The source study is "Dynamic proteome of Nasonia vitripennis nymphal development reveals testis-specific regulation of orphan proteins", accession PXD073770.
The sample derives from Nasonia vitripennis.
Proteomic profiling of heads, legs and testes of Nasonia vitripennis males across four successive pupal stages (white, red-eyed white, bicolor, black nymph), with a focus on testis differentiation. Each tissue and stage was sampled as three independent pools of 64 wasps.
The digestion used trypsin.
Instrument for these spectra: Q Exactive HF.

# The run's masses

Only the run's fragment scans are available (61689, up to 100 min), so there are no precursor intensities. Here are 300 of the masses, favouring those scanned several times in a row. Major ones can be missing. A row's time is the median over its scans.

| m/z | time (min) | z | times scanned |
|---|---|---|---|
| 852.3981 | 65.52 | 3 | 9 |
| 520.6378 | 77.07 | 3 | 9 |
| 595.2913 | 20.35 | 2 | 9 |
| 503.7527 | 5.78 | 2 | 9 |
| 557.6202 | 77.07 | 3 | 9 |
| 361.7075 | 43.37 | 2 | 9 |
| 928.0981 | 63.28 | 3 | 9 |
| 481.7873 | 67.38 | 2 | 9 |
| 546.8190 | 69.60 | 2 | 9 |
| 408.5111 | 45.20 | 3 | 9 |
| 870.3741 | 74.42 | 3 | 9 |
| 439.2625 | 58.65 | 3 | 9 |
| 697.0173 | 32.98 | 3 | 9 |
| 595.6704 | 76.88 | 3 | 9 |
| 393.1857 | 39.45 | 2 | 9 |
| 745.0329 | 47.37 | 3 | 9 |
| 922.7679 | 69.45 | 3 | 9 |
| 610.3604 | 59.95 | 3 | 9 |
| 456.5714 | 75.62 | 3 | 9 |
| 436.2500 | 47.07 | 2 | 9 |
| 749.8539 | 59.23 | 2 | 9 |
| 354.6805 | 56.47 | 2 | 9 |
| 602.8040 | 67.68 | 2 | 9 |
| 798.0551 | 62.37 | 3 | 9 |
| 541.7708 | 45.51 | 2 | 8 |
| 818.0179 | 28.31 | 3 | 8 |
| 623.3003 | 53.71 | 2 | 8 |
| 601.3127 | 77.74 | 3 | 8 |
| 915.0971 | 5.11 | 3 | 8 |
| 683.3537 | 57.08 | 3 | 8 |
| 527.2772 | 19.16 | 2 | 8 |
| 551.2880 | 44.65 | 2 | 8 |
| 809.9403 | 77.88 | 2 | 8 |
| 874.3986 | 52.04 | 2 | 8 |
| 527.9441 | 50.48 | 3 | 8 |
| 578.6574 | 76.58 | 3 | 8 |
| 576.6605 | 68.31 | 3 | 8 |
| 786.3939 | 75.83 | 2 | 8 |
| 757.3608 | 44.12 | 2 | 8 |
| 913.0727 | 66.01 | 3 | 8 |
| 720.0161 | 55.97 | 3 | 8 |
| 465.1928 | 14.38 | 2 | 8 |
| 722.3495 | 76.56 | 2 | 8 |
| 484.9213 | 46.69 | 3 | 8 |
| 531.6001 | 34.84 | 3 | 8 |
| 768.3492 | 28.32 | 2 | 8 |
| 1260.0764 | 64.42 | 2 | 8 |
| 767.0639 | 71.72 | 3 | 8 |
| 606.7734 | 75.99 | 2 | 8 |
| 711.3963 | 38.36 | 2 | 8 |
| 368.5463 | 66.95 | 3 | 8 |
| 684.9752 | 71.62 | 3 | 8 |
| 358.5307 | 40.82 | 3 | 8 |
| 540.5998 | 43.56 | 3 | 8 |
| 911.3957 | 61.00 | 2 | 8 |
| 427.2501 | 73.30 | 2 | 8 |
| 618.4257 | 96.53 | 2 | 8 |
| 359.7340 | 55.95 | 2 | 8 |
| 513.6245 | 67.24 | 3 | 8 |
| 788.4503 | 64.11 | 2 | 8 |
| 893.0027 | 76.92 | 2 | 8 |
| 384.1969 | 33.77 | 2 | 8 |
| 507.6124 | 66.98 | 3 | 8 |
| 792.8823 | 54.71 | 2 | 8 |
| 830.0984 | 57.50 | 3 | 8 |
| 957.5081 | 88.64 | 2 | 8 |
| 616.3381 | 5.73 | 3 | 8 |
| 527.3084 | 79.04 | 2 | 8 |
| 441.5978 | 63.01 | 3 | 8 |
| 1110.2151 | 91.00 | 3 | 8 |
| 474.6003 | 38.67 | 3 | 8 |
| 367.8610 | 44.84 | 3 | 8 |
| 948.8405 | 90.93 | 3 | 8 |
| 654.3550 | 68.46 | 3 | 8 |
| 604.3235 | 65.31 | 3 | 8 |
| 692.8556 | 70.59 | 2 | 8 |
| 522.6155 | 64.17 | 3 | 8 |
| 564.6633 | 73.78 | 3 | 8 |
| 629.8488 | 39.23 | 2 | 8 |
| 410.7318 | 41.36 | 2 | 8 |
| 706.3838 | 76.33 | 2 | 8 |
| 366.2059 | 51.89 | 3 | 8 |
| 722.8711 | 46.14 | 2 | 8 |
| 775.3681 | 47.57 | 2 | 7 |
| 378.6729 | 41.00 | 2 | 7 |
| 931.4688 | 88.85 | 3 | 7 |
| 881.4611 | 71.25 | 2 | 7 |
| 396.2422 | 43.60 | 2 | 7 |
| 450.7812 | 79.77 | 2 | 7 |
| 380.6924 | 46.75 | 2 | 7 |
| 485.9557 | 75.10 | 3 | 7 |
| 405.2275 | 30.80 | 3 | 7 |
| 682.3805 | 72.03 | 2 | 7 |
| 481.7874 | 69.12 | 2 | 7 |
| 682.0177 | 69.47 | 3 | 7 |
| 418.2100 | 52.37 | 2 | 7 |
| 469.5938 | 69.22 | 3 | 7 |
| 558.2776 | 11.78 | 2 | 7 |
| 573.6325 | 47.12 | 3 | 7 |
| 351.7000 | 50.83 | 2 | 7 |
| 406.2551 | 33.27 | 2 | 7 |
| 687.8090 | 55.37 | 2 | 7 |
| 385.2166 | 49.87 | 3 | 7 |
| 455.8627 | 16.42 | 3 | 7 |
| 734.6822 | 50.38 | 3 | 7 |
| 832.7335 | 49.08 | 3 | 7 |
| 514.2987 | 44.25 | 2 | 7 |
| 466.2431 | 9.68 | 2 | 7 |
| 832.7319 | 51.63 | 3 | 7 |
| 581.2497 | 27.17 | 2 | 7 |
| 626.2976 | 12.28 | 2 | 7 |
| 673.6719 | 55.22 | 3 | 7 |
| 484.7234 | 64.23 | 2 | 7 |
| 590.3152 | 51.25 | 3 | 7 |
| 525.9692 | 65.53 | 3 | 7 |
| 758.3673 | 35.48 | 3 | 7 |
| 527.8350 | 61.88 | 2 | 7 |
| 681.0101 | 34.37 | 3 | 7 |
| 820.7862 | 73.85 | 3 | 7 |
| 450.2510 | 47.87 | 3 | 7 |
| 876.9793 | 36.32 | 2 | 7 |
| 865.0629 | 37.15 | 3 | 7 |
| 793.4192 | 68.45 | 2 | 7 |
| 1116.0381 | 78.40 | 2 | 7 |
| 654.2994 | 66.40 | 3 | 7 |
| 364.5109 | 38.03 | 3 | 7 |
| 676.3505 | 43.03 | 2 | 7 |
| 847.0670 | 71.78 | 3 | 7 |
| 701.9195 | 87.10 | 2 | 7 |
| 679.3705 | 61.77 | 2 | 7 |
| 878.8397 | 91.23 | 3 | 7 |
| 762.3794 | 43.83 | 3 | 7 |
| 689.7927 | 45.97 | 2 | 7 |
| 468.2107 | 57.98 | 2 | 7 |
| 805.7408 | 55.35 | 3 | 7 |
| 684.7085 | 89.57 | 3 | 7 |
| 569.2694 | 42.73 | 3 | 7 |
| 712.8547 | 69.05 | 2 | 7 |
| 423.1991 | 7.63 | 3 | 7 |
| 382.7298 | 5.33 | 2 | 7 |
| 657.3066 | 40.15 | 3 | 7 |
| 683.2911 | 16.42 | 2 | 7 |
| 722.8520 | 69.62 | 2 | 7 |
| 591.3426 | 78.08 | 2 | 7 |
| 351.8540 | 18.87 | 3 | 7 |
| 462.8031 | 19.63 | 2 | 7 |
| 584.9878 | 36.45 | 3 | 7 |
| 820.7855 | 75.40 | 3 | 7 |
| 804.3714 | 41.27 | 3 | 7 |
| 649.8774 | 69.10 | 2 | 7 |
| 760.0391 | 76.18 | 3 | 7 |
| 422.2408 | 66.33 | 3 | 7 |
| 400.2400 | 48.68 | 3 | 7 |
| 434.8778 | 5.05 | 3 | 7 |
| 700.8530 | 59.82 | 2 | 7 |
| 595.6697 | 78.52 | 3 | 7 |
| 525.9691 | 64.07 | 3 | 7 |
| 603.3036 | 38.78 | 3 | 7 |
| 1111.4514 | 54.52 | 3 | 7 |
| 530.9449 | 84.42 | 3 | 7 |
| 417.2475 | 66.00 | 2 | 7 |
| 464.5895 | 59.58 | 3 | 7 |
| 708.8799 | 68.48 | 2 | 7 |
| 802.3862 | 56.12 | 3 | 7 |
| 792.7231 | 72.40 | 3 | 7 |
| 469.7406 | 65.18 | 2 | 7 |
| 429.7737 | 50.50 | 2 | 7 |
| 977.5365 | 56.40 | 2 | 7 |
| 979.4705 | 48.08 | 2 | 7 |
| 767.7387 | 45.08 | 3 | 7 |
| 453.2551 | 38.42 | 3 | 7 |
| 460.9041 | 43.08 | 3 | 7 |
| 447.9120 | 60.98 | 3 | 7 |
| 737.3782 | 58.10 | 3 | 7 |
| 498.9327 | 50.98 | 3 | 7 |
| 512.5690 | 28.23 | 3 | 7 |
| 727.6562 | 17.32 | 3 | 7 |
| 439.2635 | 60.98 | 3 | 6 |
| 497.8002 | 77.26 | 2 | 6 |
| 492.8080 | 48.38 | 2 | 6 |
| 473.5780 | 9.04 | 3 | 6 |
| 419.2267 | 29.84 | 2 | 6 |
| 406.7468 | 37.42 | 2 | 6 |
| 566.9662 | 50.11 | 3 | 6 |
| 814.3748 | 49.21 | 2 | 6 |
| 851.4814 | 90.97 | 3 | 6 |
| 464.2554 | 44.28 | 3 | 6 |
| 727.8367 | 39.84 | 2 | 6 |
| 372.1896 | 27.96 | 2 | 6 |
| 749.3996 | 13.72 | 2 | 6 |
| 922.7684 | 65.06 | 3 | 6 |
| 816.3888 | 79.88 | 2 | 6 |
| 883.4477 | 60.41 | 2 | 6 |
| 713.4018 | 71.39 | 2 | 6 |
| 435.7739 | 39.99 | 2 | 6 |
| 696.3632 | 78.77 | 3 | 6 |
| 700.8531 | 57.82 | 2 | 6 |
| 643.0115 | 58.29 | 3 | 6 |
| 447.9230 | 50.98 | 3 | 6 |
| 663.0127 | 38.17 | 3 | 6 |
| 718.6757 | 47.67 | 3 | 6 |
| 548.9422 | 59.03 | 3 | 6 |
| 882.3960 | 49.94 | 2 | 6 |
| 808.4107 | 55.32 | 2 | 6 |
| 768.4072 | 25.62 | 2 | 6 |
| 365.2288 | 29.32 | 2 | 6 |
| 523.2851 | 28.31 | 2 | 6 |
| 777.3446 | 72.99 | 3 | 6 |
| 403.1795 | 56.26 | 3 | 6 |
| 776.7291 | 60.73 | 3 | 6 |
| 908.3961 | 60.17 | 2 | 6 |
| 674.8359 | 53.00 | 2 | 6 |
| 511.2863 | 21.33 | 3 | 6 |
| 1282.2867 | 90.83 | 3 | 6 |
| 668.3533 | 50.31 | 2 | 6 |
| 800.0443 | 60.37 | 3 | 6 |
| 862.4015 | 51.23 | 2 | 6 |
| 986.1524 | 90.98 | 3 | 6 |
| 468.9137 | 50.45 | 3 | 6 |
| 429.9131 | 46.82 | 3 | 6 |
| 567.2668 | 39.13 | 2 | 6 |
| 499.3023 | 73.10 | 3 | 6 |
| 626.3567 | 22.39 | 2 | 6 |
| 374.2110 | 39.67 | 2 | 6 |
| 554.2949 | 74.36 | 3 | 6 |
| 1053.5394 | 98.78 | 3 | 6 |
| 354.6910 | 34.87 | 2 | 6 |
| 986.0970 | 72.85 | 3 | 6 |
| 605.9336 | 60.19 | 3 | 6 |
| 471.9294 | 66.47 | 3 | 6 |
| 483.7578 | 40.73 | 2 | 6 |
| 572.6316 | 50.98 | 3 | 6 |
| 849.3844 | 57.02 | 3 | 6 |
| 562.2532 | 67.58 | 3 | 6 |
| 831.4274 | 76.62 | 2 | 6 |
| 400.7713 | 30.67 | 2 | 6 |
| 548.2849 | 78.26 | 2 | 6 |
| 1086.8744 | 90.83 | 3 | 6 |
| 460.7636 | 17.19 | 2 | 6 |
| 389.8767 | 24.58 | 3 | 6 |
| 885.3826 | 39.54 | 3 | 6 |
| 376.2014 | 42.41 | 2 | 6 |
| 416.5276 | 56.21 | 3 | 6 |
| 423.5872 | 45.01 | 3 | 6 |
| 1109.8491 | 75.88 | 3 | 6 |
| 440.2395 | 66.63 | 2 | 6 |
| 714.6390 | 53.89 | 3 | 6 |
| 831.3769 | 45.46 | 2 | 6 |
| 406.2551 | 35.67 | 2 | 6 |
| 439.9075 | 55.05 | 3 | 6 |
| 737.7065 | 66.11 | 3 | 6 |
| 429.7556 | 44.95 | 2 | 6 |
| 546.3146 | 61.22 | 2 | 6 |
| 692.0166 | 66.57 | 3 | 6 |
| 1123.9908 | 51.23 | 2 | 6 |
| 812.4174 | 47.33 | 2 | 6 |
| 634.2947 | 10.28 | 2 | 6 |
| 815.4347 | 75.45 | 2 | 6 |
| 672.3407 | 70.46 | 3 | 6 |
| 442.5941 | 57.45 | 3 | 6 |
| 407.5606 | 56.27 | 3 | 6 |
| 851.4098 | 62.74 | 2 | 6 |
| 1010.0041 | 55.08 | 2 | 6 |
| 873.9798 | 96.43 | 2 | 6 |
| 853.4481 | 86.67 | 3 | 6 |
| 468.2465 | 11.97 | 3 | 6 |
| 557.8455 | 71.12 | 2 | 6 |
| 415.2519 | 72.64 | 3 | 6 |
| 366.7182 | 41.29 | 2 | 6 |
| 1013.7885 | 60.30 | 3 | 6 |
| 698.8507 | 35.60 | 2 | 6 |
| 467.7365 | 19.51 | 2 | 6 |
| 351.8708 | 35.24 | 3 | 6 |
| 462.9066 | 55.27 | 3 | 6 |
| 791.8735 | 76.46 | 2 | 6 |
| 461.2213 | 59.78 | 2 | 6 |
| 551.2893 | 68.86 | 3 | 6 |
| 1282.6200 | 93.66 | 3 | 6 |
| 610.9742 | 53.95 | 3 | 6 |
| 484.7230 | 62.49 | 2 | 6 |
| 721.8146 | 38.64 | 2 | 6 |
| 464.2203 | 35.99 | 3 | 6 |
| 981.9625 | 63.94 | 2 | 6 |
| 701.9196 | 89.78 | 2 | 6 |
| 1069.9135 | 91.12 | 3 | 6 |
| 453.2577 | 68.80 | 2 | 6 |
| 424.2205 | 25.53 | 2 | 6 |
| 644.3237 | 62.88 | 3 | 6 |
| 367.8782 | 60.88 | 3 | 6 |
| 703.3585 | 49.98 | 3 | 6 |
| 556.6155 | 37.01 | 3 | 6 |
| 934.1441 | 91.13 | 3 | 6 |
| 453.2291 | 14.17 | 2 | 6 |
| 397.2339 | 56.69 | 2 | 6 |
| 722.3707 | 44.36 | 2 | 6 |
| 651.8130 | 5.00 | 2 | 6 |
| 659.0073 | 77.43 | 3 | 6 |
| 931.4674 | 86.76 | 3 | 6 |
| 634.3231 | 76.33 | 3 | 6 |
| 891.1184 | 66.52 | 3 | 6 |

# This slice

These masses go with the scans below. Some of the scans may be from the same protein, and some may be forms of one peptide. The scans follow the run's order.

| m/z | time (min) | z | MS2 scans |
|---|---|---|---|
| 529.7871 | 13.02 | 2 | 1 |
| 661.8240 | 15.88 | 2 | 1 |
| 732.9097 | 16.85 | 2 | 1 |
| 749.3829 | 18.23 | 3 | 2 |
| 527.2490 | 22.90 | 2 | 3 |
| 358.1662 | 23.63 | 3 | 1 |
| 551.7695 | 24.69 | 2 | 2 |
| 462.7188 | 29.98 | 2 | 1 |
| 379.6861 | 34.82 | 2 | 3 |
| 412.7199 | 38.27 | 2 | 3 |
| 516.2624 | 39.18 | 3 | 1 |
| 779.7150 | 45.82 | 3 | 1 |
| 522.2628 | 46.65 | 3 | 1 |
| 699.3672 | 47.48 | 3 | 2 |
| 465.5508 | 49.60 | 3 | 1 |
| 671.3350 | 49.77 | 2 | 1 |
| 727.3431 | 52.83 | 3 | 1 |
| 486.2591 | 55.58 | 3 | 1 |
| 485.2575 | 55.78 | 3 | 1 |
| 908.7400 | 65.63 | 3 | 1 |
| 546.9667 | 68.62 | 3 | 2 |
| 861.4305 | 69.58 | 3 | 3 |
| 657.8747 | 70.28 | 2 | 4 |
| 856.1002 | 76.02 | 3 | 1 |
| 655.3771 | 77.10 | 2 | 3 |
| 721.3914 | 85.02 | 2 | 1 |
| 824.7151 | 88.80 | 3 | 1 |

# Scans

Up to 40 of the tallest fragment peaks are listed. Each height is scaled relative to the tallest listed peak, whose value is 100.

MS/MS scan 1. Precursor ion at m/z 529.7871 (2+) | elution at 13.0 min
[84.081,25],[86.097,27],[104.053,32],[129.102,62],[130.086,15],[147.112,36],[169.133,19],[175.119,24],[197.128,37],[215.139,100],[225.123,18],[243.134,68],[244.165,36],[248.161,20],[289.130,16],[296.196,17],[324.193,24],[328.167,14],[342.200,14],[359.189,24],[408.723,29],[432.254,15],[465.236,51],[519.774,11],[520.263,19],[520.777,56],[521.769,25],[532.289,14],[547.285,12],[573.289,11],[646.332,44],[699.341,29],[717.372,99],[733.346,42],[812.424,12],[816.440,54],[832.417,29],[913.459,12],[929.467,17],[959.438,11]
What it could be:
  ELVANC(cam)KPK: 99%
Protein: Ubiquitin carboxyl-terminal hydrolase 7 (A0A7M7R2D1)
Interpreted peaks: y1 147.112; y2 244.165; y4 532.289; y5 646.332; y6 717.372; y6²⁺ 359.189; y7 816.440; y7²⁺ 408.723; b2 243.134; b3 342.200; y1-H2O 129.102; y1-NH3 130.086; b2-H2O 225.123; b3-H2O 324.193; a2 215.139; parent-H2O²⁺ 520.777; internal-C(cam)K 289.130; imm(K-NH3) 84.081; imm(L/I) 86.097

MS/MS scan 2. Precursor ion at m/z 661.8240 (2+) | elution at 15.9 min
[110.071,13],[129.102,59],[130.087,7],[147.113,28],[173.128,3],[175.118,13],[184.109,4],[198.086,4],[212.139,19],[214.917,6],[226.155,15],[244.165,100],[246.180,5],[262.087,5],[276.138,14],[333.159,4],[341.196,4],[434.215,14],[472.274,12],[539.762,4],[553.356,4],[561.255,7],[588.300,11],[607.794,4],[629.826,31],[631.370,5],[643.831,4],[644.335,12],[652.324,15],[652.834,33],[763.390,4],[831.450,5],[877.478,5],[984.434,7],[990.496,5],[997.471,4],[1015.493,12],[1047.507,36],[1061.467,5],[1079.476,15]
What it could be:
  M(ox)KGTC(cam)VEGTVPK: 99%
Protein: Ubiquitin carboxyl-terminal hydrolase 7 (A0A7M7R2D1)
Interpreted peaks: y1 147.113; y2 244.165; y9 990.496; y10 1047.507; y11²⁺ 588.300; b2 276.138; b3 333.159; b4 434.215; b10 1079.476; y1-H2O 129.102; y1-NH3 130.087; y2-H2O 226.155; b2-CH4SO 212.139; b10-CH4SO 1015.493; b10-H2O 1061.467; parent-CH4SO²⁺ 629.826; internal-TC(cam) 262.087

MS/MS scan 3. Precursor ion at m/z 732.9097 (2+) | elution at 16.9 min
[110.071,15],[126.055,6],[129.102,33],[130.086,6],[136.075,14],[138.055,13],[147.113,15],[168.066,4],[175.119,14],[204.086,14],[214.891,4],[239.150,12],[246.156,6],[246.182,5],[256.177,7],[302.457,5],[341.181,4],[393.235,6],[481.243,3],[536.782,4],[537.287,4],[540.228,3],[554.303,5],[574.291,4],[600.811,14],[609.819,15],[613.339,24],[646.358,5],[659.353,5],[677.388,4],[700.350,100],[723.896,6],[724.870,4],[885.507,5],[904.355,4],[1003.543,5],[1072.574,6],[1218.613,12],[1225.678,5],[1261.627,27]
What it could be:
  VRHPSLQNASQVK as its M+1 isotope: 99%
Protein: Uncharacterized protein (A0A7M7G218)
Interpreted peaks: y1 147.113; y2 246.182; y6 646.358; b2 256.177; b3 393.235; b9 1003.543; b11²⁺ 609.819; b12²⁺ 659.353; y1-H2O 129.102; y1-NH3 130.086; b2-NH3 239.150; b10-H2O 1072.574; b10-H2O²⁺ 536.782; b11-H2O²⁺ 600.811; parent-NH3²⁺ 723.896; imm(H) 110.071; b10-H2O²⁺ M+1 537.287

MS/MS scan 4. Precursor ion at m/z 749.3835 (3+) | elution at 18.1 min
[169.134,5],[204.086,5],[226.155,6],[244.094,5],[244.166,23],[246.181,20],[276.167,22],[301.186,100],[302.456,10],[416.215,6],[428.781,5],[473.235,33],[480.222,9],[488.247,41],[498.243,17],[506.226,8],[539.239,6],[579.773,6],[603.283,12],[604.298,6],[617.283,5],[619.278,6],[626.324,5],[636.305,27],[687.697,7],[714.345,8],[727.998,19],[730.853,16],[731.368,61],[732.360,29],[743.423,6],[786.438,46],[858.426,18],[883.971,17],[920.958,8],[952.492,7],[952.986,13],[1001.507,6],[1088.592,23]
What it could be:
  ADGVHHLQHYSSKPVNTEVK: 90%
Protein: Uncharacterized protein (A0A7M7G218)
Interpreted peaks: y2 246.181; y7 786.438; y10 1088.592; y11²⁺ 626.324; y15²⁺ 883.971; y16²⁺ 952.492; b3 244.094; b5 480.222; b6 617.283; b8 858.426; b9²⁺ 498.243; b10²⁺ 579.773; b13²⁺ 730.853; y16²⁺ M+1 952.986

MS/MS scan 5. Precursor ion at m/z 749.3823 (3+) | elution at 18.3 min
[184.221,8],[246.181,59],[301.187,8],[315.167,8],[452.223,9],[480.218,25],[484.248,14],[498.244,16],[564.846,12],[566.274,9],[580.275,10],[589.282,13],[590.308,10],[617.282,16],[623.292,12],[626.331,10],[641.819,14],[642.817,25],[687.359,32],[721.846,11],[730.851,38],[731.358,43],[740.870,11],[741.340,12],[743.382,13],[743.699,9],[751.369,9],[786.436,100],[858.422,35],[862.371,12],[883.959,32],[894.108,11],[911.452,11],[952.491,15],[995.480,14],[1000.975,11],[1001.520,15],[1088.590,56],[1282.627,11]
The same precursor as scan 4 and at about the same time. The peaks in common include scan 4's b9²⁺, b13²⁺, y2, y7, y10, y11²⁺, y15²⁺ and y16²⁺.
What it could be:
  ADGVHHLQHYSSKPVNTEVK: 99%
Protein: Uncharacterized protein (A0A7M7G218)
Interpreted peaks: y2 246.181; y5 590.308; y7 786.436; y10 1088.590; y11²⁺ 626.331; y15²⁺ 883.959; y16²⁺ 952.491; y18³⁺ 687.359; b5 480.218; b6 617.282; b8 858.422; b9 995.480; b9²⁺ 498.244; b11²⁺ 623.292; b13²⁺ 730.851; b18²⁺ 1000.975; b13-H2O²⁺ 721.846; a5 452.223; a6 589.282; parent-H2O³⁺ 743.382; parent-NH3³⁺ 743.699; internal-VNT 315.167; b13²⁺ M+1 731.358

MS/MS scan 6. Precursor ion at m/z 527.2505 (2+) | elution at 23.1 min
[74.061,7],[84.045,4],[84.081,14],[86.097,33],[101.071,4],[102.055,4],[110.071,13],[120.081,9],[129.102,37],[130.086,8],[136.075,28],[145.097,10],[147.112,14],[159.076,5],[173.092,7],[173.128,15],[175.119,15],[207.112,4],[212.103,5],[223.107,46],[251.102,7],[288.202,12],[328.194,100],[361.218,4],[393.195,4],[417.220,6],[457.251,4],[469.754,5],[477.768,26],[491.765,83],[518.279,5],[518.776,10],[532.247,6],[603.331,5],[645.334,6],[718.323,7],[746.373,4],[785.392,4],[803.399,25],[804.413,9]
What it could be:
  SYGTLDNGAR: 99%
Protein: Glucose-methanol-choline oxidoreductase N-terminal domain-containing protein (A0A7M7IUA2)
Interpreted peaks: y1 175.119; y4 417.220; y5 532.247; y6 645.334; y7 746.373; y8 803.399; b2 251.102; y8-H2O 785.392; y8-H2O²⁺ 393.195; a2 223.107; imm(T) 74.061; imm(L/I) 86.097; imm(Y) 136.075

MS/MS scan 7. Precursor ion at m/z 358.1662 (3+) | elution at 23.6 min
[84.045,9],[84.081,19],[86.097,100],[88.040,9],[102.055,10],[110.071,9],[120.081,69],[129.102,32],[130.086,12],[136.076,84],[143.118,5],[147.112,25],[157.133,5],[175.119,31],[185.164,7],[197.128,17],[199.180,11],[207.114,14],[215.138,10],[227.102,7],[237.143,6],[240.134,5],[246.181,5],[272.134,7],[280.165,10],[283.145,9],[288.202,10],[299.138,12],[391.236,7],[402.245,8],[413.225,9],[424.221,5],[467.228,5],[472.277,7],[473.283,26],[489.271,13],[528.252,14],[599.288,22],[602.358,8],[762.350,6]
What it could be:
  FYYADTHR: 99%
Protein: Uncharacterized protein (A0A7M7G218)
Interpreted peaks: y1 175.119; y3 413.225; y3²⁺ 207.114; y4 528.252; y5 599.288; y6 762.350; a2 283.145; imm(D) 88.040; imm(H) 110.071; imm(F) 120.081; imm(Y) 136.076

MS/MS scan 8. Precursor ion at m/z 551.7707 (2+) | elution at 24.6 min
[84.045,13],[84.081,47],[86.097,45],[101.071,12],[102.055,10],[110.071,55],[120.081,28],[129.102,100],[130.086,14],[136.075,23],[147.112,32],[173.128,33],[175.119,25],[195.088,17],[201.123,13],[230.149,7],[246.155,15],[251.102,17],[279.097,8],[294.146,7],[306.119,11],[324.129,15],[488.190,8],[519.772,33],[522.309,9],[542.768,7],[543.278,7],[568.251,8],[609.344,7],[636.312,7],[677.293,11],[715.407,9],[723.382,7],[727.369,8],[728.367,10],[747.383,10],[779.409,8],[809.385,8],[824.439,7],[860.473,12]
What it could be:
  HGEPFLQM(ox)K: 99%
Protein: Ubiquitin carboxyl-terminal hydrolase 7 (A0A7M7R2D1)
Interpreted peaks: y1 147.112; y2 294.146; y6 779.409; b2 195.088; b3 324.129; b5 568.251; b7 809.385; y1-H2O 129.102; y1-NH3 130.086; y2-CH4SO 230.149; y6-CH4SO 715.407; b3-H2O 306.119; parent-CH4SO²⁺ 519.772; parent-H2O²⁺ 542.768; imm(E-H2O) 84.045; imm(K-NH3) 84.081; imm(L/I) 86.097; imm(Q) 101.071; imm(E) 102.055; imm(H) 110.071; imm(F) 120.081

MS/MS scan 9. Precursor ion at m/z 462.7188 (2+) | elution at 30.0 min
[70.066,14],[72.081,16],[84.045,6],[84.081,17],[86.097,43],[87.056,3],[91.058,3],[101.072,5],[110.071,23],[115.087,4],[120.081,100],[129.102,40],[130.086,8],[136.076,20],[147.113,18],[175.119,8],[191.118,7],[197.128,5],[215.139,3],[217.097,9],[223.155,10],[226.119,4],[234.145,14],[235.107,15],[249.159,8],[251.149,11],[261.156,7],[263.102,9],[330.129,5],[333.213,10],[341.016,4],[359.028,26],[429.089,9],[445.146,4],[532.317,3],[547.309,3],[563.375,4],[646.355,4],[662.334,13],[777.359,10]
What it could be:
  FDDDVVSK: 99%
Protein: Ubiquitin carboxyl-terminal hydrolase 7 (A0A7M7R2D1)
Interpreted peaks: y1 147.113; y2 234.145; y3 333.213; y5 547.309; y6 662.334; y7 777.359; b2 263.102; y1-H2O 129.102; y1-NH3 130.086; a2 235.107; internal-DDV 330.129; imm(V) 72.081; imm(K-NH3) 84.081; imm(F) 120.081

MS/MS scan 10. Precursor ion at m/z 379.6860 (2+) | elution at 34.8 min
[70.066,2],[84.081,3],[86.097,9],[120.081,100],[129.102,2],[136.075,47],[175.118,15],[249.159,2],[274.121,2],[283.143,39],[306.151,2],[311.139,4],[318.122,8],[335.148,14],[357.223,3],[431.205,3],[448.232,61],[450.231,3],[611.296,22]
What it could be:
  (pyro)-QAAGLC(cam)R: 95%
Protein: Tonsoku-like protein (100119307, A0A7M7G3T9)
Interpreted peaks: y1 175.118; y2 335.148; y3 448.232; b4 311.139; y2-NH3 318.122; y3-NH3 431.205; imm(L/I) 86.097

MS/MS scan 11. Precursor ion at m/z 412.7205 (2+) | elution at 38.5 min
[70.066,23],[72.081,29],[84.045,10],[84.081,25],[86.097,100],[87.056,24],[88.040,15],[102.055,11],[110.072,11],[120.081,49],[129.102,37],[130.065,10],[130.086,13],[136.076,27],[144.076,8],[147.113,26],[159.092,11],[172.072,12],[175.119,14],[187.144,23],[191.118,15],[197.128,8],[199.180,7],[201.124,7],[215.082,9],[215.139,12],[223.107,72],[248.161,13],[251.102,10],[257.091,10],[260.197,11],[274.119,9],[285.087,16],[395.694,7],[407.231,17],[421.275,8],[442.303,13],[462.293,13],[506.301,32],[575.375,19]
What it could be:
  NGFVM(ox)LK: 99%
Protein: Eukaryotic translation initiation factor 5A (100115070, K7IUS7)
Interpreted peaks: y1 147.113; y2 260.197; y3 407.231; y4 506.301; b2 172.072; y1-H2O 129.102; y1-NH3 130.086; y4-CH4SO 442.303; a1 87.056; a2 144.076; imm(V) 72.081; imm(K-NH3) 84.081; imm(L/I) 86.097; imm(F) 120.081

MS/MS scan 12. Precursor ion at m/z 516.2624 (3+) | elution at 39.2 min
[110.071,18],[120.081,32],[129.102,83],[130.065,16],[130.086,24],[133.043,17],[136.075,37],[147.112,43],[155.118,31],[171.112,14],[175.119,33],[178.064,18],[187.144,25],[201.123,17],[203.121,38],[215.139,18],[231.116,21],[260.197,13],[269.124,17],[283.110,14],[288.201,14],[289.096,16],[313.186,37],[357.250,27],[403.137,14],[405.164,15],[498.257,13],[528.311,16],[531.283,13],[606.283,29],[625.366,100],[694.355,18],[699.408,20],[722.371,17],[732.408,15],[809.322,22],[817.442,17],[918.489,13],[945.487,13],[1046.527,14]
What it could be:
  C(cam)QNYKDLPGNPLK: 99%
Protein: Ubiquitin carboxyl-terminal hydrolase 7 (A0A7M7R2D1)
Interpreted peaks: y1 147.112; y2 260.197; y3 357.250; y5 528.311; y6 625.366; y6²⁺ 313.186; b2 289.096; b3 403.137; b6 809.322; b6²⁺ 405.164; y1-H2O 129.102; y1-NH3 130.086; a1 133.043; internal-PGN 269.124; imm(Y) 136.075

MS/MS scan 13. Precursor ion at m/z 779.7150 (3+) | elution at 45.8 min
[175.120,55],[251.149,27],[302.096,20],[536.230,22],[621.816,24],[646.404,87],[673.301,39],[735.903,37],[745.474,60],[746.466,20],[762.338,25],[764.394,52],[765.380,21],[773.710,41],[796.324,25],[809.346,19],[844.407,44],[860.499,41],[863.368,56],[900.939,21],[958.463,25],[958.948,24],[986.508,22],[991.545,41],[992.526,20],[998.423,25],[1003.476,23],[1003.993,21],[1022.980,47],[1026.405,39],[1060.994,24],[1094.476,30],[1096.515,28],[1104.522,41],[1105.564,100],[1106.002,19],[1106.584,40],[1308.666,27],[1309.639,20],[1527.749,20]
What it could be:
  KYEDIC(cam)PSTHNMDVPFVKR as its M+1 isotope: 99%
Protein: Eukaryotic translation initiation factor 5A (100115070, K7IUS7)
Interpreted peaks: y1 175.120; y5 646.404; y6 745.474; y7 860.499; y8 991.545; y9 1105.564; y10²⁺ 621.816; y13 1527.749; y13²⁺ 764.394; y14²⁺ 844.407; y15²⁺ 900.939; y16²⁺ 958.463; y17²⁺ 1022.980; y18²⁺ 1104.522; b4 536.230; b6 809.346; b9 1094.476; b11²⁺ 673.301; b13²⁺ 796.324; parent-NH3³⁺ 773.710

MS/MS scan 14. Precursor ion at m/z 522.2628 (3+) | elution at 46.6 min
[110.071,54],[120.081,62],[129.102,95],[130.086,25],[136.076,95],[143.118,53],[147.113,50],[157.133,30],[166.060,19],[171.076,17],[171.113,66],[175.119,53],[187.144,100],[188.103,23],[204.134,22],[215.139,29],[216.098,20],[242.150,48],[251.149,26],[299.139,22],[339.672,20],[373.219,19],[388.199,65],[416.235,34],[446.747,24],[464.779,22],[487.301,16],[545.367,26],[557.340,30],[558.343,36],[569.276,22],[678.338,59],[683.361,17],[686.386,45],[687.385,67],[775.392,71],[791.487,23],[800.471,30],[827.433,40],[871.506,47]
What it could be:
  MKDSQLSPPC(cam)FVR: 90%
Protein: Ubiquitin carboxyl-terminal hydrolase 7 (A0A7M7R2D1)
Interpreted peaks: y1 175.119; y5 678.338; y5²⁺ 339.672; y6 775.392; y6²⁺ 388.199; imm(F) 120.081
Probably mixed in: VAAIEALPTR [z=2] - b2 171.113; b3 242.150; y3 373.219; y5 557.340; y6 686.386

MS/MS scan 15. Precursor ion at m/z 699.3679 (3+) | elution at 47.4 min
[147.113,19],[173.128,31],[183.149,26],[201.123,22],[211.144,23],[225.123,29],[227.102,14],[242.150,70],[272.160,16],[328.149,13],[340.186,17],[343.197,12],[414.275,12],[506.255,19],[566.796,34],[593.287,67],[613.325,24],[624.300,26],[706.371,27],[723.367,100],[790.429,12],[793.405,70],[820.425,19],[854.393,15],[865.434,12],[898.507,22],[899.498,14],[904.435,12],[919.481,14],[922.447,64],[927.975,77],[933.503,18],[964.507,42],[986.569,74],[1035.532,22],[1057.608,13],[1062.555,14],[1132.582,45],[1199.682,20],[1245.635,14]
What it could be:
  LQPGPKEDVPLESLSTNGSK: 99%
Protein: Ubiquitin carboxyl-terminal hydrolase 7 (A0A7M7R2D1)
Interpreted peaks: y1 147.113; y5 506.255; y6 593.287; y7 706.371; y8 793.405; y9 922.447; y10 1035.532; y11 1132.582; y11²⁺ 566.796; y18²⁺ 927.975; b2 242.150; b8 865.434; b9 964.507; y9-H2O 904.435; b2-NH3 225.123; internal-SL-CO 173.128; internal-PL-CO 183.149; internal-SL 201.123; internal-PL 211.144; internal-PLE 340.186; internal-PGPKED 624.300

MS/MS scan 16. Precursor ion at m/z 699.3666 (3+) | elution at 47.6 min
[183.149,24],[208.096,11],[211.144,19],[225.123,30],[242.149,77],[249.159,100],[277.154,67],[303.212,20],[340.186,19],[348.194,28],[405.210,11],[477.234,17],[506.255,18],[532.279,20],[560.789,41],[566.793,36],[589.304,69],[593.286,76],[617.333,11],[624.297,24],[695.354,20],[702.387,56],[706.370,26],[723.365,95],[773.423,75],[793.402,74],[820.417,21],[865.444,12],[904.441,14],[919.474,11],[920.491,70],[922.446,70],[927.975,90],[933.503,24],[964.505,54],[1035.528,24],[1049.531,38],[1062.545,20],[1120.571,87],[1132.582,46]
Same precursor as scan 15 and at about the same time. The peaks in common include that scan's y6, y7, y8, y9, y10, y11, y11²⁺ and y18²⁺.
What it could be:
  LQPGPKEDVPLESLSTNGSK: 99%
Protein: Ubiquitin carboxyl-terminal hydrolase 7 (A0A7M7R2D1)
Interpreted peaks: y4 405.210; y5 506.255; y6 593.286; y7 706.370; y8 793.402; y9 922.446; y10 1035.528; y11 1132.582; y11²⁺ 566.793; y18²⁺ 927.975; b2 242.149; b8 865.444; b9 964.505; y9-H2O 904.441; b2-NH3 225.123; internal-PL-CO 183.149; internal-PL 211.144; internal-PLE 340.186
Probably mixed in: YLAEFAIGNDRK [z=2] - b2 277.154; y2 303.212; b4 477.234; y4 532.279; y5 589.304; b5 624.297; y6 702.387; y7 773.423; y8 920.491; y9 1049.531; y10 1120.571

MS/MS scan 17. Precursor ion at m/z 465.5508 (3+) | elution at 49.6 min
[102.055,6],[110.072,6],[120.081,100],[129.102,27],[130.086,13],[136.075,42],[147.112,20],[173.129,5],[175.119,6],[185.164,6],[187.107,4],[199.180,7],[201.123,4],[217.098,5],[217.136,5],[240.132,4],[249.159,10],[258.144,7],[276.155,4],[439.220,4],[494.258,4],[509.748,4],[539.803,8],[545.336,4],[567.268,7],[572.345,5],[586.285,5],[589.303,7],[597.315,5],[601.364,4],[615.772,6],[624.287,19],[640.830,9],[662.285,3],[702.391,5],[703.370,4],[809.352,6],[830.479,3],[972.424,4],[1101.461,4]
What it could be:
  FNDRFEFYEK: 99%
Protein: Ubiquitin carboxyl-terminal hydrolase 7 (A0A7M7R2D1)
Interpreted peaks: y1 147.112; y2 276.155; y3 439.220; y4 586.285; y7²⁺ 509.748; y8²⁺ 567.268; y9²⁺ 624.287; b6 809.352; y1-H2O 129.102; y1-NH3 130.086; y2-H2O 258.144; b8-H2O 1101.461; b9-H2O²⁺ 615.772; imm(E) 102.055; imm(F) 120.081; imm(Y) 136.075

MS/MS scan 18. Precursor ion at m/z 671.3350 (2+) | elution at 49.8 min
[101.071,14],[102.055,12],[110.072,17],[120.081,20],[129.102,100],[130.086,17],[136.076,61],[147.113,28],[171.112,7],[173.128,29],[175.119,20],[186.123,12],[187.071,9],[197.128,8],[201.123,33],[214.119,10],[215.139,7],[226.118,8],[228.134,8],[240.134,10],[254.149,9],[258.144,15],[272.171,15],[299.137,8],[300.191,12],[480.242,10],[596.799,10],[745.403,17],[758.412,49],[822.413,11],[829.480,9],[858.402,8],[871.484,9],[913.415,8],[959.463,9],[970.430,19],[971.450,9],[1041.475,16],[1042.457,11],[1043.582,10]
What it could be:
  TVVAGPNDWEPR as its M+1 isotope: 99%
Protein: Uncharacterized protein (A0A7M7G218)
Interpreted peaks: y1 175.119; y2 272.171; y7 913.415; y8 970.430; y9 1041.475; b2 201.123; b3 300.191; a2 173.128; internal-AGP 226.118; internal-VAG 228.134; imm(E) 102.055

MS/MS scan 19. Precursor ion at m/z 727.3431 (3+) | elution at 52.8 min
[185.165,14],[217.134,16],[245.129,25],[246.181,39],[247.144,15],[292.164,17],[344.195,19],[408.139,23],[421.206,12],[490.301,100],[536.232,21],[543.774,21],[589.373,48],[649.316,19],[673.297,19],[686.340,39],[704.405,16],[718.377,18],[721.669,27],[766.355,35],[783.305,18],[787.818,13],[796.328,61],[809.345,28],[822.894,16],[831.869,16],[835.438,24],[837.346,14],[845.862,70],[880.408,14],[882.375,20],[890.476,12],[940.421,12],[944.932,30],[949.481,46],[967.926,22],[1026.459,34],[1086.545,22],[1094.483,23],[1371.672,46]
What it could be:
  KYEDIC(cam)PSTHNMDVPFVK: 99%
Protein: Eukaryotic translation initiation factor 5A (100115070, K7IUS7)
Interpreted peaks: y2 246.181; y4 490.301; y5 589.373; y6 704.405; y7 835.438; y8 949.481; y9 1086.545; y9²⁺ 543.774; y12 1371.672; y12²⁺ 686.340; y13²⁺ 766.355; y14²⁺ 822.894; y15²⁺ 880.408; y16²⁺ 944.932; y17²⁺ 1026.459; b2 292.164; b3 421.206; b4 536.232; b5 649.316; b6 809.345; b9 1094.483; b11²⁺ 673.297; b13²⁺ 796.328; b14²⁺ 845.862; b16²⁺ 967.926; y6-NH3²⁺ 344.195; b13-NH3²⁺ 787.818; b14-NH3²⁺ 837.346; parent-NH3³⁺ 721.669; internal-PF-CO 217.134; internal-PF 245.129; internal-FV 247.144; internal-YED 408.139

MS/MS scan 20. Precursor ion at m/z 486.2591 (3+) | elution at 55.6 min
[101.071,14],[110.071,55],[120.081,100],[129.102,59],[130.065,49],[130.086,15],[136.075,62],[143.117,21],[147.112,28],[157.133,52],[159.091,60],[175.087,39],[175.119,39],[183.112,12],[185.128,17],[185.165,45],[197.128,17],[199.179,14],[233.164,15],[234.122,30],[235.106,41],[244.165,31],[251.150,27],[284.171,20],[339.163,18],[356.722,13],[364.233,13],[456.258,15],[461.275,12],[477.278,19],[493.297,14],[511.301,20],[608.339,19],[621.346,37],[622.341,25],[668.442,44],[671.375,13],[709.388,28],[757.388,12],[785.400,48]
What it could be:
  HLLFWSDVATHK as its M+3 isotope: 99%
Protein: Uncharacterized protein (A0A7M7G218)
Interpreted peaks: y1 147.112; y2 284.171; y4 456.258; y7 757.388; b2 251.150; b3 364.233; b4 511.301; y1-H2O 129.102; y1-NH3 130.086; imm(H) 110.071; imm(F) 120.081; imm(W) 159.091

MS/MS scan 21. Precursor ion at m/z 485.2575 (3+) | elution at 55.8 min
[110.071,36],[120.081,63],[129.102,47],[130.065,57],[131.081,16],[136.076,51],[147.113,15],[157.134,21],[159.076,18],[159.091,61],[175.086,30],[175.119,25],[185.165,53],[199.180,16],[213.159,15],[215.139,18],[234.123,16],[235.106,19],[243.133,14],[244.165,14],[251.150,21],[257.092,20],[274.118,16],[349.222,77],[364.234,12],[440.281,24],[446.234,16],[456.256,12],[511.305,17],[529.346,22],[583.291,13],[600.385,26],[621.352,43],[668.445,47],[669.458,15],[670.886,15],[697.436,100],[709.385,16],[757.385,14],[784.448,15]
What it could be:
  HLLFWSDVATHK: 99%
Protein: Uncharacterized protein (A0A7M7G218)
Interpreted peaks: y1 147.113; y4 456.256; y7 757.385; b2 251.150; b3 364.234; b4 511.305; y1-H2O 129.102; imm(H) 110.071; imm(F) 120.081; imm(W) 159.091

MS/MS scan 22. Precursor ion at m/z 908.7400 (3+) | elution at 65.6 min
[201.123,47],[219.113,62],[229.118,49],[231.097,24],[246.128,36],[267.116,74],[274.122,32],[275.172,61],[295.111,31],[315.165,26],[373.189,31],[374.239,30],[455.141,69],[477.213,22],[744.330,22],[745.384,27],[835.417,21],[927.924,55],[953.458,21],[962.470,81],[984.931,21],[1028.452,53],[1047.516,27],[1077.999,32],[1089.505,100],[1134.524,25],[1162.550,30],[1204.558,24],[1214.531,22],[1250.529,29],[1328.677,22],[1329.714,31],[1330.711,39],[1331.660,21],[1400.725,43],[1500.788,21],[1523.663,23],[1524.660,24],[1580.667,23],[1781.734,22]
What it could be:
  YMC(cam)LVSNPAYSSVTHSC(cam)FEDVKQ as its M+2 isotope: 90%
Protein: Uncharacterized protein (A0A7M7G218)
Interpreted peaks: y2 275.172; y3 374.239; y10 1250.529; y13 1523.663; y16²⁺ 927.924; y17²⁺ 984.931; y18²⁺ 1028.452; y19²⁺ 1077.999; y20²⁺ 1134.524; y21²⁺ 1214.531; b2 295.111; b3 455.141; a2 267.116; internal-C(cam)LV 373.189; y13 M+1 1524.660

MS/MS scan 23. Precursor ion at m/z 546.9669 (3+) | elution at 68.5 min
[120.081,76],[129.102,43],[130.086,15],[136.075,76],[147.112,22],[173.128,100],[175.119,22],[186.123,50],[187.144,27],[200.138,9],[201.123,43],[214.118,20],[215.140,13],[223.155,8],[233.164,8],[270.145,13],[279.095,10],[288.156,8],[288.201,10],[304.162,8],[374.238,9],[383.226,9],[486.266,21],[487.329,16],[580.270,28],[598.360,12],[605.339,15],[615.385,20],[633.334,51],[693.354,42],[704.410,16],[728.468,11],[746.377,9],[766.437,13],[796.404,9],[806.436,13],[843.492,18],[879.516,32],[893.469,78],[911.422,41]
What it could be:
  RVETFYDIQLNIK: 99%
Protein: Ubiquitin carboxyl-terminal hydrolase 7 (A0A7M7R2D1)
Interpreted peaks: y1 147.112; y3 374.238; y4 487.329; y5 615.385; y6 728.468; y7 843.492; b4 486.266; b5 633.334; b6 796.404; b7 911.422; y1-H2O 129.102; y1-NH3 130.086; y5-NH3 598.360; b2-NH3²⁺ 120.081; a5 605.339; imm(Y) 136.075

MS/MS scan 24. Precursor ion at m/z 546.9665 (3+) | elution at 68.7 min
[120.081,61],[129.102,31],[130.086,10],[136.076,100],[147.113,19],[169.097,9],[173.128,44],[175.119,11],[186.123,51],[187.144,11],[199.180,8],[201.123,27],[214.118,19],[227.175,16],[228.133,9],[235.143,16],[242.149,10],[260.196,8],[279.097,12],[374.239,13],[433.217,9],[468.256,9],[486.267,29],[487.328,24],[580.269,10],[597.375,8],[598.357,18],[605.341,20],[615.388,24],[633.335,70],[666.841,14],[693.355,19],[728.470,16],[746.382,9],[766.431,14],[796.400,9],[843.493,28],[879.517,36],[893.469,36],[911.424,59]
The same precursor as scan 23 and at about the same time. Shared peaks include that scan's b6, b7, y1, y3, y4, y5, y6 and y7.
What it could be:
  RVETFYDIQLNIK: 99%
Protein: Ubiquitin carboxyl-terminal hydrolase 7 (A0A7M7R2D1)
Interpreted peaks: y1 147.113; y2 260.196; y3 374.239; y4 487.328; y5 615.388; y6 728.470; y7 843.493; b4 486.267; b5 633.335; b6 796.400; b7 911.424; y1-H2O 129.102; y1-NH3 130.086; y5-NH3 598.357; b2-NH3²⁺ 120.081; b4-H2O 468.256; a5 605.341; internal-LN 228.133; internal-IQ 242.149; internal-YD 279.097; imm(Y) 136.076

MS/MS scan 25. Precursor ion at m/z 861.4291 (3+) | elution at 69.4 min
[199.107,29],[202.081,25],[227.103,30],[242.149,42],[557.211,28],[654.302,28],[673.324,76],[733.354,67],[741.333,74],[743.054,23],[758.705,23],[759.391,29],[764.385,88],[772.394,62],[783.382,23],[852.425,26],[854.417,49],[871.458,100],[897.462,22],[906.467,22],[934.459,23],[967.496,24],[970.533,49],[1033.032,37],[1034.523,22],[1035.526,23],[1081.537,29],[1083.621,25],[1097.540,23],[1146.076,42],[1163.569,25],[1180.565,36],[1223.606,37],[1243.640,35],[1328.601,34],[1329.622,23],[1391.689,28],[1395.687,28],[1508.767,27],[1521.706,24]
What it could be:
  AGYPENTDIILYEEIKPNM(ox)VEK: 90%
Protein: Ubiquitin carboxyl-terminal hydrolase 7 (A0A7M7R2D1)
Interpreted peaks: y6 733.354; y11 1395.687; y12 1508.767; y17²⁺ 1033.032; y18²⁺ 1097.540; y19²⁺ 1146.076; y19³⁺ 764.385; y16-NH3²⁺ 967.496
Probably mixed in: NSEFC(cam)LVVVGESQPR [z=2] - b2 202.081; y6 673.324; y7 772.394; y8 871.458; y9 970.533; y10 1083.621; y11 1243.640

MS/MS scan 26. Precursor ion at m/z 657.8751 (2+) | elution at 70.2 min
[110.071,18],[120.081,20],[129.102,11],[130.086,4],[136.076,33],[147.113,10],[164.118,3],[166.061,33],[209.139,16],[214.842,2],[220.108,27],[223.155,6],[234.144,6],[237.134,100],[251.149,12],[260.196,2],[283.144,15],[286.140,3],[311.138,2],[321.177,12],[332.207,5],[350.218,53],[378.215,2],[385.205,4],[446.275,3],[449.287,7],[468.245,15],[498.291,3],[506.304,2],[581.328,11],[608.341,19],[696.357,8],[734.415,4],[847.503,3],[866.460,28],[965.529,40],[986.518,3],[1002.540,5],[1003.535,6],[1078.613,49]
What it could be:
  VHLVGIDIFSSK: 99%
Protein: Eukaryotic translation initiation factor 5A (100115070, K7IUS7)
Interpreted peaks: y1 147.113; y2 234.144; y3 321.177; y4 468.245; y5 581.328; y6 696.357; y8 866.460; y9 965.529; y10 1078.613; y11²⁺ 608.341; b2 237.134; b3 350.218; b4 449.287; b5 506.304; b7 734.415; b8 847.503; y1-H2O 129.102; y1-NH3 130.086; b3-H2O 332.207; a2 209.139; internal-HL-CO 223.155; internal-HL 251.149; internal-GID 286.140; internal-VGID 385.205; imm(H) 110.071; imm(F) 120.081

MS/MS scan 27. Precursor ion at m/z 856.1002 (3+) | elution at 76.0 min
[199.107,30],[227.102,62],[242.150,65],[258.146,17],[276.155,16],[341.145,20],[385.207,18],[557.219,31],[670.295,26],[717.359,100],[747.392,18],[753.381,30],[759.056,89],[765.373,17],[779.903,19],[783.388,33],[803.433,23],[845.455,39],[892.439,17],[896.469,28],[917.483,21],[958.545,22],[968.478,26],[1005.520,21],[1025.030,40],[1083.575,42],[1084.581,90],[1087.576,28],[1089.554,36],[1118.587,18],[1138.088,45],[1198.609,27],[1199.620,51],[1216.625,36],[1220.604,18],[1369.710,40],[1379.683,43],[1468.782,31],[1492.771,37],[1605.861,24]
Against scan 25, this peptide measures about 15.99 Da lighter. Shifted by that mass, divided by the ion's charge: scan 25's y6 to 717.359, y11 to 1379.683, y12 to 1492.771, y17²⁺ to 1025.030, y18²⁺ to 1089.554.
What it could be:
  AGYPENTDIILYEEIKPNMVEK: 99%
Protein: Ubiquitin carboxyl-terminal hydrolase 7 (A0A7M7R2D1)
Interpreted peaks: y2 276.155; y6 717.359; y7 845.455; y8 958.545; y9 1087.576; y10 1216.625; y11 1379.683; y12 1492.771; y13 1605.861; y13²⁺ 803.433; y15²⁺ 917.483; y17²⁺ 1025.030; y18²⁺ 1089.554; y19²⁺ 1138.088; y19³⁺ 759.056; y2-H2O 258.146; y10-H2O 1198.609; internal-PE-CO 199.107; internal-PE 227.102; internal-PEN 341.145; internal-PENTD 557.219

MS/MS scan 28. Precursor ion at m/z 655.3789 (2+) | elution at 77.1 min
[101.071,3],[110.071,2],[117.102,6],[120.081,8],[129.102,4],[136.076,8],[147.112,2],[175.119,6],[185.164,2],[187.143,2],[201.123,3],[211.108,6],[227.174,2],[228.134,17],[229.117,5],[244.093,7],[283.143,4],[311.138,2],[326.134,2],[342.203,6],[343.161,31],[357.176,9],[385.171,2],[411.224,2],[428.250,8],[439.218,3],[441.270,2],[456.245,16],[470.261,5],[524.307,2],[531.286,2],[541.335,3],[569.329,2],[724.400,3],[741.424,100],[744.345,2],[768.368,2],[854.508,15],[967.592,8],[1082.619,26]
What it could be:
  VQDLIPILNER: 99%
Protein: Ubiquitin carboxyl-terminal hydrolase 7 (A0A7M7R2D1)
Interpreted peaks: y1 175.119; y4 531.286; y6 741.424; y7 854.508; y8 967.592; y9 1082.619; b2 228.134; b3 343.161; b4 456.245; b5 569.329; y6-NH3 724.400; b2-NH3 211.108; b3-NH3 326.134; b4-NH3 439.218; a4 428.250; a5 541.335; internal-DL-CO 201.123; internal-LI 227.174; internal-DL 229.117; internal-QD 244.093; internal-DLI 342.203; internal-QDL 357.176; internal-QDLI 470.261; imm(Q) 101.071

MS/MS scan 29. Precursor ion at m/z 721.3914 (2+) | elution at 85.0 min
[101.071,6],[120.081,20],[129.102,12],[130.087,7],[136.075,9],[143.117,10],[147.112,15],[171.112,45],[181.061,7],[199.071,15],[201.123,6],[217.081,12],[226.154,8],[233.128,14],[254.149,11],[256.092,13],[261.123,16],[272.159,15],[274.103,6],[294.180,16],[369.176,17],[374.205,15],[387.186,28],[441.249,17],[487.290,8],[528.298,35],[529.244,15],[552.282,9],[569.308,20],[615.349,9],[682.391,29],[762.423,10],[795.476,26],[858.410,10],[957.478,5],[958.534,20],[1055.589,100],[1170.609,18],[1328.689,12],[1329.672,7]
What it could be:
  LGTDPYLLQFFK: 99%
Protein: Ubiquitin carboxyl-terminal hydrolase 7 (A0A7M7R2D1)
Interpreted peaks: y1 147.112; y2 294.180; y3 441.249; y4 569.308; y5 682.391; y6 795.476; y7 958.534; y8 1055.589; y8²⁺ 528.298; y9 1170.609; y11 1328.689; b2 171.112; b3 272.159; b4 387.186; y1-H2O 129.102; y1-NH3 130.087; y4-NH3 552.282; b3-H2O 254.149; b4-H2O 369.176; a2 143.117; internal-TD-H2O 199.071; internal-TD 217.081; internal-PY-CO 233.128; internal-GTD-H2O 256.092; internal-PY 261.123; internal-GTD 274.103; internal-PYL 374.205; internal-PYLL 487.290; internal-PYLLQ 615.349; imm(Q) 101.071; imm(F) 120.081; imm(Y) 136.075

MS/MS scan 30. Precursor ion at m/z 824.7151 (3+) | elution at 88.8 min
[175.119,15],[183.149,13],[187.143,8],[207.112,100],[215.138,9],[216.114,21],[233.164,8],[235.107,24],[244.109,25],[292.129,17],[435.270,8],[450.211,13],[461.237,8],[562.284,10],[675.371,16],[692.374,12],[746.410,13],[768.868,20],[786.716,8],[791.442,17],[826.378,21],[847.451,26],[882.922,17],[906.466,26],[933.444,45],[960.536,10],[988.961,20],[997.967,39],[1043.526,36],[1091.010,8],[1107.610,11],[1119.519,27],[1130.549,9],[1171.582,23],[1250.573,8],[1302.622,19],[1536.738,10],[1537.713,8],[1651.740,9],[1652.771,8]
What it could be:
  SFGWETLDSFMQHDVQEFLR: 99%
Protein: Ubiquitin carboxyl-terminal hydrolase 7 (A0A7M7R2D1)
Interpreted peaks: y1 175.119; y3 435.270; y5 692.374; y6 791.442; y7 906.466; y8 1043.526; y9 1171.582; y10 1302.622; y12 1536.738; y12²⁺ 768.868; y13 1651.740; y13²⁺ 826.378; y14²⁺ 882.922; y15²⁺ 933.444; y16²⁺ 997.967; y17²⁺ 1091.010; y18²⁺ 1119.519; b2 235.107; b3 292.129; y16-H2O²⁺ 988.961; a2 207.112; internal-TL-CO 187.143; internal-TL 215.138; internal-GW-CO 216.114; internal-GW 244.109

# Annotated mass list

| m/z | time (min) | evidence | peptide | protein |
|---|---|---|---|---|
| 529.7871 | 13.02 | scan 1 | ELVANC(cam)KPK | Ubiquitin carboxyl-terminal hydrolase 7 (A0A7M7R2D1) |
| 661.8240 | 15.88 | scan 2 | M(ox)KGTC(cam)VEGTVPK | Ubiquitin carboxyl-terminal hydrolase 7 (A0A7M7R2D1) |
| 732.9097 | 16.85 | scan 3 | VRHPSLQNASQVK as its M+1 isotope | Uncharacterized protein (A0A7M7G218) |
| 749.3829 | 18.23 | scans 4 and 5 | ADGVHHLQHYSSKPVNTEVK | Uncharacterized protein (A0A7M7G218) |
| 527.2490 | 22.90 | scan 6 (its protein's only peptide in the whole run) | SYGTLDNGAR | Glucose-methanol-choline oxidoreductase N-terminal domain-containing protein (A0A7M7IUA2) (rests on one peptide) |
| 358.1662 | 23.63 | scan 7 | FYYADTHR | Uncharacterized protein (A0A7M7G218) |
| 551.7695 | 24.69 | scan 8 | HGEPFLQM(ox)K | Ubiquitin carboxyl-terminal hydrolase 7 (A0A7M7R2D1) |
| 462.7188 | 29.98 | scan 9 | FDDDVVSK | Ubiquitin carboxyl-terminal hydrolase 7 (A0A7M7R2D1) |
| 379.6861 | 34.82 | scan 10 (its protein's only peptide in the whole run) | (pyro)-QAAGLC(cam)R | Tonsoku-like protein (A0A7M7G3T9) (rests on one peptide) |
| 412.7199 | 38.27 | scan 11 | NGFVM(ox)LK | Eukaryotic translation initiation factor 5A (K7IUS7) |
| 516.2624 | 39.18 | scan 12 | C(cam)QNYKDLPGNPLK | Ubiquitin carboxyl-terminal hydrolase 7 (A0A7M7R2D1) |
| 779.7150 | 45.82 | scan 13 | KYEDIC(cam)PSTHNMDVPFVKR as its M+1 isotope | Eukaryotic translation initiation factor 5A (K7IUS7) |
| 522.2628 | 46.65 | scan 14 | MKDSQLSPPC(cam)FVR | Ubiquitin carboxyl-terminal hydrolase 7 (A0A7M7R2D1) |
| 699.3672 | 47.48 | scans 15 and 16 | LQPGPKEDVPLESLSTNGSK | Ubiquitin carboxyl-terminal hydrolase 7 (A0A7M7R2D1) |
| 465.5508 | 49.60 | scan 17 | FNDRFEFYEK | Ubiquitin carboxyl-terminal hydrolase 7 (A0A7M7R2D1) |
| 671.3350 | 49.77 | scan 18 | TVVAGPNDWEPR as its M+1 isotope | Uncharacterized protein (A0A7M7G218) |
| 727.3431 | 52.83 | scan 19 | KYEDIC(cam)PSTHNMDVPFVK | Eukaryotic translation initiation factor 5A (K7IUS7) |
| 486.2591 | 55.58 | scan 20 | HLLFWSDVATHK as its M+3 isotope | Uncharacterized protein (A0A7M7G218) |
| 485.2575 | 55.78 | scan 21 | HLLFWSDVATHK | Uncharacterized protein (A0A7M7G218) |
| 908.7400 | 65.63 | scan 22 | YMC(cam)LVSNPAYSSVTHSC(cam)FEDVKQ as its M+2 isotope | Uncharacterized protein (A0A7M7G218) |
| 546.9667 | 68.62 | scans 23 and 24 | RVETFYDIQLNIK | Ubiquitin carboxyl-terminal hydrolase 7 (A0A7M7R2D1) |
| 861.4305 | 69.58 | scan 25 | AGYPENTDIILYEEIKPNM(ox)VEK | Ubiquitin carboxyl-terminal hydrolase 7 (A0A7M7R2D1) |
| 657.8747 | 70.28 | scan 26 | VHLVGIDIFSSK | Eukaryotic translation initiation factor 5A (K7IUS7) |
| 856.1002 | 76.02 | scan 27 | AGYPENTDIILYEEIKPNMVEK | Ubiquitin carboxyl-terminal hydrolase 7 (A0A7M7R2D1) |
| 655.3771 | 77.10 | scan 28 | VQDLIPILNER | Ubiquitin carboxyl-terminal hydrolase 7 (A0A7M7R2D1) |
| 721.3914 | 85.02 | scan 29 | LGTDPYLLQFFK | Ubiquitin carboxyl-terminal hydrolase 7 (A0A7M7R2D1) |
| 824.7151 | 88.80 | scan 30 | SFGWETLDSFMQHDVQEFLR | Ubiquitin carboxyl-terminal hydrolase 7 (A0A7M7R2D1) |

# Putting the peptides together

- Scans 1, 2, 8, 9, 12, 14, 15, 16, 17, 23, 24, 25, 27, 28, 29 and 30: 13 peptides of Ubiquitin carboxyl-terminal hydrolase 7 (A0A7M7R2D1). These scans cover residues 78-90, 281-300, 310-321, 342-354, 420-429, 479-486, 712-744, 829-853, 862-870, 948-967 and 1011-1019 of its 1109 residues.
- Scans 3, 4, 5, 7, 18, 20, 21 and 22: 6 peptides of Uncharacterized protein (A0A7M7G218). These scans cover residues 64-75, 90-101, 201-208, 257-276, 283-295 and 308-330 of its 330 residues.
- Scans 11, 13, 19 and 26: 4 peptides of Eukaryotic translation initiation factor 5A (100115070, K7IUS7). These scans cover residues 30-36 and 58-88 of its 160 residues.